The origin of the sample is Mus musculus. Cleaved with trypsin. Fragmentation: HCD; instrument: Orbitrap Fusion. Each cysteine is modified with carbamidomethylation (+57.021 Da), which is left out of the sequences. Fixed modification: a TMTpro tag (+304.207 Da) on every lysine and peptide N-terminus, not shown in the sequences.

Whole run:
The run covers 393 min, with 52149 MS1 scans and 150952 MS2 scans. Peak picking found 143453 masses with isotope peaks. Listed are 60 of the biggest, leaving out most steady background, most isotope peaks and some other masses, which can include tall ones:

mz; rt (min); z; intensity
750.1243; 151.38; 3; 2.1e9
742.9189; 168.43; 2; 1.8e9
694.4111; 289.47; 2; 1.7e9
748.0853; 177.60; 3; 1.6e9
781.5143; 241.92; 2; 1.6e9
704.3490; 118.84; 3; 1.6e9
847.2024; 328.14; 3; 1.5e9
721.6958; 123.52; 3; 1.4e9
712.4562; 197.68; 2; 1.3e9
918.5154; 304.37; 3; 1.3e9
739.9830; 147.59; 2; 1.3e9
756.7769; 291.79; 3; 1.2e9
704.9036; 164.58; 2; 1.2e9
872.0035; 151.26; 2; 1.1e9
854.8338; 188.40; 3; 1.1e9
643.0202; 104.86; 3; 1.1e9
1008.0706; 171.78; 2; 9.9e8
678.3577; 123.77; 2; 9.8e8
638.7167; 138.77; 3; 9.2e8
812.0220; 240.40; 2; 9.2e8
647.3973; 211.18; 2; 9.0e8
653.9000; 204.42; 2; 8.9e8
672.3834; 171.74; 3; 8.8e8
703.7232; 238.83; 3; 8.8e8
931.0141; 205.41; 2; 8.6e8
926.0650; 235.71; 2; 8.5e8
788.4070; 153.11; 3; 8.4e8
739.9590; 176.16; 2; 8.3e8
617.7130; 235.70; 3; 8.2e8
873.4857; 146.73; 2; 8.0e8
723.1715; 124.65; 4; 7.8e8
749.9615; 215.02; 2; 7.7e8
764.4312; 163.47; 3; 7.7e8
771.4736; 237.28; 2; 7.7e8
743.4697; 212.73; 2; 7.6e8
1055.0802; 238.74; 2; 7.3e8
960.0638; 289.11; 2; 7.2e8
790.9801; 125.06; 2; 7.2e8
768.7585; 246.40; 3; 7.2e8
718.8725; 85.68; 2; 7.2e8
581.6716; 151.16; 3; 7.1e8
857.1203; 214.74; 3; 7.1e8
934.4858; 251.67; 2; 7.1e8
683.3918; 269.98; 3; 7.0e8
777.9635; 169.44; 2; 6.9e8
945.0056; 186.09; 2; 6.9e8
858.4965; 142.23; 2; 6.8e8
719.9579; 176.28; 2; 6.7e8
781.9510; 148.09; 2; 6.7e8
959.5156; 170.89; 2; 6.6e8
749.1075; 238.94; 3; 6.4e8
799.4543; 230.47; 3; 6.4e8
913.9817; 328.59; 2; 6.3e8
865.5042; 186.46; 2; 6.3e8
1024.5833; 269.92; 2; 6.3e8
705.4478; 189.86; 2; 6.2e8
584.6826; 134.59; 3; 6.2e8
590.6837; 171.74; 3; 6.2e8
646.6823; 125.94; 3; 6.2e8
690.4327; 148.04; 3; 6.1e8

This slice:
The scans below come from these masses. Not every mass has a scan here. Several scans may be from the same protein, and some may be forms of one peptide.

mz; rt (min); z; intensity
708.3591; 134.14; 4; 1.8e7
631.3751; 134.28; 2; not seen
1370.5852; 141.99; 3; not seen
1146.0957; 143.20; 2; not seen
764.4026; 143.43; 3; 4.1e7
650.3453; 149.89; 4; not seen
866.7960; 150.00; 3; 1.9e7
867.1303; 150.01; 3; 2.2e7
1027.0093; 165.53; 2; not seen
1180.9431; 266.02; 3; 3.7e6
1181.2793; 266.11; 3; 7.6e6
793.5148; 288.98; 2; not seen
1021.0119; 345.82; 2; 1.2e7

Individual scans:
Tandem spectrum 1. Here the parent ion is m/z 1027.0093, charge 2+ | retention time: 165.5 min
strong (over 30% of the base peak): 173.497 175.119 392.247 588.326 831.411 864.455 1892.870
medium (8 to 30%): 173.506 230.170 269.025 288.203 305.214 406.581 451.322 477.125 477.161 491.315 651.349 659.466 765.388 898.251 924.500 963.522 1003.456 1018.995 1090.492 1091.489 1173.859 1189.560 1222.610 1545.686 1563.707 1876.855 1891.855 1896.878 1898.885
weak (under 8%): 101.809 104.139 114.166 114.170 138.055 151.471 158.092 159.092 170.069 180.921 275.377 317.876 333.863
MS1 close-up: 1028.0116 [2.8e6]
Matched peaks:
- 158.092: y1-NH3
- 159.092: imm. W
- 175.119: y1
- 288.203: y2
- 305.214: whole tag
- 392.247: b1
- 491.315: b2
- 588.326: y4
- 651.349: b3
- 765.388: b4
- 831.411: y6
- 864.455: b5
- 963.522: b6
- 1003.456: y8
- 1090.492: y9
- 1091.489: y9 13C
- 1189.560: y10
- 1222.610: b9
- 1545.686: y13-NH3
ID: SVCNVVSGDQDNWLR, confident, 99%

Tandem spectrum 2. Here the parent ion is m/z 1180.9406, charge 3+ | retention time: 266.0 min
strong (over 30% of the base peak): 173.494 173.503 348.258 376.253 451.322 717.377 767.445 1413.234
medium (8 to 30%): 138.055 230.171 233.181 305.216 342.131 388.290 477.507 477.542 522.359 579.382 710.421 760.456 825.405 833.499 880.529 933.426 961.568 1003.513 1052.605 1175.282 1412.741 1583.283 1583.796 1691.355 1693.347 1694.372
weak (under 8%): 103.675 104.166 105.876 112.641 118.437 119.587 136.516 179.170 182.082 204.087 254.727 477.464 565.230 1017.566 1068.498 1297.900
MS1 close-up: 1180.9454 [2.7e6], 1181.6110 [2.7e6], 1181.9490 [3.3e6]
Matched peaks:
- 305.216: whole tag
- 342.131: internal PED
- 348.258: a1
- 376.253: b1
- 451.322: y1
- 522.359: y2
- 579.382: y3
- 710.421: y4
- 717.377: b4
- 767.445: y5
- 825.405: b12++
- 880.529: y6
- 1052.605: y8
- 1175.282: precursor-NH3+++
- 1412.741: y24++
- 1583.283: y27++
- 1583.796: y27++ 13C
ID: APEDPLSMSCTRPPSAPNYLTAIGMGAK, probable, 90%

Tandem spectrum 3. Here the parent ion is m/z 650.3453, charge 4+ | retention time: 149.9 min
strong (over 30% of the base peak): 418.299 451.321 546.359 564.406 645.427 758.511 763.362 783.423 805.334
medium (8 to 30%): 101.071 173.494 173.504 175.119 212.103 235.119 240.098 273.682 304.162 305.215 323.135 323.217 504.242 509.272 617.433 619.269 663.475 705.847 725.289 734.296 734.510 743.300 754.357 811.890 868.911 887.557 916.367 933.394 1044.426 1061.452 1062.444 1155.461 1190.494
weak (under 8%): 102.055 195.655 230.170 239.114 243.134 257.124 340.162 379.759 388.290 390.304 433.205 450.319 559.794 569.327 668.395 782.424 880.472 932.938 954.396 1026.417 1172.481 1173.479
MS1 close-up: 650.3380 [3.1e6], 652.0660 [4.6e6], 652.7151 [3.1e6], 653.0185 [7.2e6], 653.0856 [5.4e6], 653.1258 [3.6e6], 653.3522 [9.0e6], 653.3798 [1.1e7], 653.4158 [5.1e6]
Matched peaks:
- 101.071: imm. Q
- 102.055: imm. E
- 305.215: whole tag
- 340.162: internal PNQ
- 451.321: y1
- 509.272: b6++
- 559.794: b7++
- 564.406: y2
- 569.327: b2
- 663.475: y3
- 668.395: b3
- 705.847: b9++
- 734.510: y4
- 743.300: internal PHTYED
- 754.357: b10-H2O++
- 763.362: b10++
- 782.424: y11-H2O++
- 783.423: b4
- 811.890: b11++
- 868.911: b12++
- 880.472: b5
- 932.938: b13++
ID: TYVDPHTYEDPNQAVLK, probable, 90%

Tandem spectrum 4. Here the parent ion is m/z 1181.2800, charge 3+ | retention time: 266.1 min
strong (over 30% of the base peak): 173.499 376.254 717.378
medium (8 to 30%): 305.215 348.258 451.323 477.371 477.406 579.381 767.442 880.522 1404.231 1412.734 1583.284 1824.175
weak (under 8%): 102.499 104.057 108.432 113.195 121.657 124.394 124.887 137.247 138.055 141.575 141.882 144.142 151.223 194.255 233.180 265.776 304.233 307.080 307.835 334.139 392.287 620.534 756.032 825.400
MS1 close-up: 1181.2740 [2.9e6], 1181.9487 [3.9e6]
Matched peaks:
- 305.215: whole tag
- 348.258: a1
- 376.254: b1
- 451.323: y1
- 579.381: y3
- 717.378: b4
- 767.442: y5
- 825.400: b12++
- 880.522: y6
- 1404.231: y24-NH3++
- 1412.734: y24++
- 1583.284: y27++
ID: APEDPLSMSCTRPPSAPNYLTAIGMGAK with an M+1 precursor, probable, 90%

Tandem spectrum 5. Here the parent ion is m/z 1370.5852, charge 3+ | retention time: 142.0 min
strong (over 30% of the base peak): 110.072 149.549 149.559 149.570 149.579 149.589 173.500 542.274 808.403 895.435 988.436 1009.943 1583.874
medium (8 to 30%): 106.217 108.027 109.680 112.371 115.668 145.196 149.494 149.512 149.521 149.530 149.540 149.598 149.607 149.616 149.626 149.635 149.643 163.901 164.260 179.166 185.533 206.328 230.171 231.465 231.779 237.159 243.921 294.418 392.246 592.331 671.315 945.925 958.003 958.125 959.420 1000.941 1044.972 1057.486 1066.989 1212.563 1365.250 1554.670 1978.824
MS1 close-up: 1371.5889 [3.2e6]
Matched peaks:
- 110.072: imm. H
- 392.246: b1
- 542.274: y4
- 592.331: b3
- 671.315: y5
- 808.403: b5
- 895.435: b6
- 959.420: b14++
- 1000.941: b15-H2O++
- 1009.943: b15++
- 1057.486: b16-H2O++
- 1554.670: b11
ID: SEASESPCLECPEHTLPSTEGATSCQCEEGYFR, probable, 90%

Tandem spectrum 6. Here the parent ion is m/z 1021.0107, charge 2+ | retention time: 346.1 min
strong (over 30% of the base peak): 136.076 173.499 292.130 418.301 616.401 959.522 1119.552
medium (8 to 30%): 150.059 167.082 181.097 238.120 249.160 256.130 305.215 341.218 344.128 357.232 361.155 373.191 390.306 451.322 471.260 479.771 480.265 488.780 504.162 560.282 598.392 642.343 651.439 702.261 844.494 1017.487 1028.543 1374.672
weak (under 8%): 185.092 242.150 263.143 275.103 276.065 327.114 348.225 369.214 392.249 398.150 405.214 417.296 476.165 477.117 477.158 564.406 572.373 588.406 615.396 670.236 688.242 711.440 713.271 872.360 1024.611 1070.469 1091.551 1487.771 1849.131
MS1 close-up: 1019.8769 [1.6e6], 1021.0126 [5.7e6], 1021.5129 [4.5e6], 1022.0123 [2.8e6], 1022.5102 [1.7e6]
Matched peaks:
- 136.076: imm. Y
- 150.059: y1
- 167.082: internal PS-H2O
- 185.092: internal PS
- 238.120: internal PSA-H2O
- 242.150: internal QL
- 256.130: internal PSA
- 263.143: y2
- 276.065: internal DC
- 292.130: internal YQ
- 305.215: whole tag
- 344.128: internal PMD
- 369.214: internal PSAI
- 373.191: y3-H2O
- 390.306: a1
- 405.214: internal IYQ
- 418.301: b1
- 504.162: internal PMDC
- 588.406: a3
- 598.392: b3-H2O
- 616.401: b3
- 688.242: internal PMDCPS
- 702.261: internal PTPMDC
- 844.494: b5
- 959.522: b6
- 1091.551: a7
- 1119.552: b7
- 1374.672: b10
- 1487.771: b11
ID: LPTPMDCPSAIYQLM, confident, 99%

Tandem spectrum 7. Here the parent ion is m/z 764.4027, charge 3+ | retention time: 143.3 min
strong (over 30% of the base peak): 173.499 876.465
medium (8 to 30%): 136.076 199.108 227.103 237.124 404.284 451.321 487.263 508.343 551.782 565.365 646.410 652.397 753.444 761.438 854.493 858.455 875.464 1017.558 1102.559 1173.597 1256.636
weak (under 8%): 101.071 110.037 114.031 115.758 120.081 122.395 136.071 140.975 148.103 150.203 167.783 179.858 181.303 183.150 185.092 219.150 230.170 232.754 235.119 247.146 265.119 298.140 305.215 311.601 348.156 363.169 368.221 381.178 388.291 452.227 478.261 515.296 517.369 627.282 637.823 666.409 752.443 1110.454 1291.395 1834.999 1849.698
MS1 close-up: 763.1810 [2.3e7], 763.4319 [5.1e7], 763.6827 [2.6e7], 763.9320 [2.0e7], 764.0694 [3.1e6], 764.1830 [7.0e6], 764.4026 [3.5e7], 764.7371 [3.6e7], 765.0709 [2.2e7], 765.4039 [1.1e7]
Matched peaks:
- 136.076: imm. Y
- 199.108: internal PE-CO
- 227.103: internal PE
- 237.124: internal TY-CO
- 265.119: internal TY
- 298.140: internal PEA
- 305.215: whole tag
- 368.221: y5-H2O++
- 404.284: b1
- 451.321: y1
- 508.343: y2
- 517.369: b2
- 565.365: y3
- 646.410: b3
- 652.397: y4
- 753.444: y5
- 761.438: b4
- 854.493: y6
- 858.455: b5-H2O
- 876.465: b5
- 1017.558: y7
- 1102.559: b7
- 1173.597: b8
- 1256.636: b9-H2O
ID: VLEDDPEATYTTSGGK, confident, 99%

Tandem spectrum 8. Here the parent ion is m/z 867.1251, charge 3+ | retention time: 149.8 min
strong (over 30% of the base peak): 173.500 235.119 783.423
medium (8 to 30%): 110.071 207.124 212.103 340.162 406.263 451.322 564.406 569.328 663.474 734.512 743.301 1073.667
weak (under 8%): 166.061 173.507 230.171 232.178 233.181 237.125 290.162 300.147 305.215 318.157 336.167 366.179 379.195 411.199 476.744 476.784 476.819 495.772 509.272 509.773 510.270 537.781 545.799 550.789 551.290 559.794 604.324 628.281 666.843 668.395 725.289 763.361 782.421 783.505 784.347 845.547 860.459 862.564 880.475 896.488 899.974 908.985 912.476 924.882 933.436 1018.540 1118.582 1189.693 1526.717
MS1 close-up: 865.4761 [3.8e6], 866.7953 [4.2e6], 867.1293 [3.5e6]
Matched peaks:
- 110.071: imm. H
- 207.124: internal PH-CO
- 235.119: internal PH
- 305.215: whole tag
- 318.157: internal PHT-H2O
- 336.167: internal PHT
- 406.263: b1
- 451.322: y1
- 509.272: b6++
- 509.773: b6++ 13C
- 510.270: b6++ 13C2
- 550.789: b7-H2O++
- 559.794: b7++
- 564.406: y2
- 569.328: b2
- 663.474: y3
- 668.395: b3
- 734.512: y4
- 743.301: internal PHTYED
- 763.361: b10++
- 783.423: b4
- 845.547: y5-NH3
- 862.564: y5
- 880.475: b5
- 899.974: y13-H2O++
- 908.985: y13++
- 933.436: b13++
- 1118.582: b7
ID: TYVDPHTYEDPN[Deamidated]QAVLK, possible, 50%; or TYVDPHTYEDPNQAVLK with an M+1 precursor, unlikely, 10%
The extra dalton could be deamidation or an isotope peak.

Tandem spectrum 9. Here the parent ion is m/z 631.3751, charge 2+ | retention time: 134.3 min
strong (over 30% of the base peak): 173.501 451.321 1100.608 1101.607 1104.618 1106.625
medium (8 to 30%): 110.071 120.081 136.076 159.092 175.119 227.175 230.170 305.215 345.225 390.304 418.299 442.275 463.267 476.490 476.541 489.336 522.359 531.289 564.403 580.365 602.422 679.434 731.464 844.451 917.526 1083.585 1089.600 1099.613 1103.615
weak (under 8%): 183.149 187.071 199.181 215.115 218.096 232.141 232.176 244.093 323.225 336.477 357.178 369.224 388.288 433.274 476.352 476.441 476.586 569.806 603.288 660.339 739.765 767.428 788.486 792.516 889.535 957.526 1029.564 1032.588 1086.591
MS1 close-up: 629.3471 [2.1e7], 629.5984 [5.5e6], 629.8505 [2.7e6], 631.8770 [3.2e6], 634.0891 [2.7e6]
Matched peaks:
- 175.119: y1
- 215.115: y2-NH3
- 232.141: y2
- 305.215: whole tag
- 345.225: y3
- 357.178: internal GEIG
- 390.304: a1
- 418.299: b1
- 489.336: b2
- 531.289: y5
- 602.422: b3
- 660.339: y6
- 731.464: b4
- 788.486: b5
- 844.451: y8
- 889.535: a6
- 917.526: b6
ID: IALEGEIGR, confident, 99%

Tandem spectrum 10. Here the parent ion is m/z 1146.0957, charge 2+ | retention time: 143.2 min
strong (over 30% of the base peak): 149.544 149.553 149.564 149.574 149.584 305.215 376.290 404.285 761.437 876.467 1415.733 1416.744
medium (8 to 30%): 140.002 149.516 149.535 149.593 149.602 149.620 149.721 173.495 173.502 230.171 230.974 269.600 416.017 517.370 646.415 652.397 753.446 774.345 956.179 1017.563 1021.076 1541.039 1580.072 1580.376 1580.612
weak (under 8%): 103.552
The same neutral mass as scan 7, at another charge and at about the same time. Recurring here: that scan's b1, b2, b3, b4, b5, y4, y5 and y7.
Matched peaks:
- 305.215: whole tag
- 376.290: a1
- 404.285: b1
- 517.370: b2
- 646.415: b3
- 652.397: y4
- 753.446: y5
- 761.437: b4
- 876.467: b5
- 1017.563: y7
- 1415.733: y11
- 1416.744: y11 13C
ID: VLEDDPEATYTTSGGK, confident, 99%

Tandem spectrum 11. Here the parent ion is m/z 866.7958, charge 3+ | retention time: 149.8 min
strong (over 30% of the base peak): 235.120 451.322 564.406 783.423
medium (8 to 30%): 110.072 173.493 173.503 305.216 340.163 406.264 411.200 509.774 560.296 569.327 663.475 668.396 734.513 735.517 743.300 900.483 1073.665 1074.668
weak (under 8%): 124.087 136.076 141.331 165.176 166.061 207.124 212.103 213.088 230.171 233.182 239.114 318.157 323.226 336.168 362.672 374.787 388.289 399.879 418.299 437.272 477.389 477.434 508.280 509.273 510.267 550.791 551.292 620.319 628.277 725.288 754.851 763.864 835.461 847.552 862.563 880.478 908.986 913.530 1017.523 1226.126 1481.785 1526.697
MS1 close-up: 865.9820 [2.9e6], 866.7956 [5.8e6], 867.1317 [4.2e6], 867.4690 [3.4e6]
The same neutral mass as scan 3, in a different charge state and at about the same time. The peaks in common include that scan's b3, b4, b5, b6++, y1, y2, y3 and y4.
Matched peaks:
- 110.072: imm. H
- 136.076: imm. Y
- 207.124: internal PH-CO
- 212.103: internal PN
- 213.088: internal DP
- 235.120: internal PH
- 239.114: internal HT
- 305.216: whole tag
- 318.157: internal PHT-H2O
- 336.168: internal PHT
- 340.163: internal PNQ
- 406.264: b1
- 411.200: internal PNQA
- 451.322: y1
- 509.273: b6++
- 510.267: internal PNQAV
- 550.791: b7-H2O++
- 551.292: b7-H2O++ 13C
- 564.406: y2
- 569.327: b2
- 628.277: internal PHTYE
- 663.475: y3
- 668.396: b3
- 734.513: y4
- 743.300: internal PHTYED
- 783.423: b4
- 862.563: y5
- 880.478: b5
- 1073.665: y7
- 1074.668: y7 13C
ID: TYVDPHTYEDPNQAVLK, confident, 99%

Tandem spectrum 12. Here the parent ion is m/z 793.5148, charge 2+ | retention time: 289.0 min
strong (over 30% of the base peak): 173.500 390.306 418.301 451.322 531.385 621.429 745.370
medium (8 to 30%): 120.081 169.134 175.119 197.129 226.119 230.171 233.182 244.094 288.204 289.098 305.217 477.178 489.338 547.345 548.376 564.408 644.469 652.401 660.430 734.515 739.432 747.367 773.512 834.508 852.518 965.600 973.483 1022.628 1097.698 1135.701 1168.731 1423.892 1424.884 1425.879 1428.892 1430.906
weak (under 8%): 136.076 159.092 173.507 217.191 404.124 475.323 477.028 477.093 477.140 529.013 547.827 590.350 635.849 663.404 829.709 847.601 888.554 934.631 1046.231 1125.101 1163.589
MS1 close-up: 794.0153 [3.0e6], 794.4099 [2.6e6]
Matched peaks:
- 136.076: imm. Y
- 305.217: whole tag
- 390.306: a1
- 418.301: b1
- 451.322: y1
- 489.338: b2
- 564.408: y2
- 621.429: y3
- 652.401: b3
- 734.515: y4
- 739.432: b4
- 834.508: b5-H2O
- 847.601: y5
- 852.518: b5
- 934.631: y6
- 965.600: b6
- 1022.628: b7
- 1097.698: y7
- 1135.701: b8
- 1168.731: y8
ID: IAYSLLGLK, confident, 99%

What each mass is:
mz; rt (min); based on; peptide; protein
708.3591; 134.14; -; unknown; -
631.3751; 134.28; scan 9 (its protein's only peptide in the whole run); IALEGEIGR; Magi3 (rests on one peptide)
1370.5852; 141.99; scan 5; SEASESPCLECPEHTLPSTEGATSCQCEEGYFR; Epha2
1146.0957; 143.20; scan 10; VLEDDPEATYTTSGGK; Epha2
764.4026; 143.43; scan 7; VLEDDPEATYTTSGGK; Epha2
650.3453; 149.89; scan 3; TYVDPHTYEDPNQAVLK; Epha2
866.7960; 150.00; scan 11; TYVDPHTYEDPNQAVLK; Epha2
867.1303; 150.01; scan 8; TYVDPHTYEDPN[Deamidated]QAVLK (only a guess); Epha2, if the peptide is right
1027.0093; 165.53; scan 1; SVCNVVSGDQDNWLR; Epha2
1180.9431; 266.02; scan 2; APEDPLSMSCTRPPSAPNYLTAIGMGAK; Epha2
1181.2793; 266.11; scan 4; APEDPLSMSCTRPPSAPNYLTAIGMGAK with an M+1 precursor; Epha2
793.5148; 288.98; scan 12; IAYSLLGLK; Epha2
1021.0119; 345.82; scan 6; LPTPMDCPSAIYQLM; Epha2

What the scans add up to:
- Scans 1, 2, 3, 4, 5, 6, 7, 10, 11 and 12: 7 peptides of Ephrin type-A receptor 2 (Epha2, Q03145). These scans cover residues 67-81, 284-344, 588-604, 764-779, 837-851 and 959-967 of its 977 residues. Scan 8 may belong here too.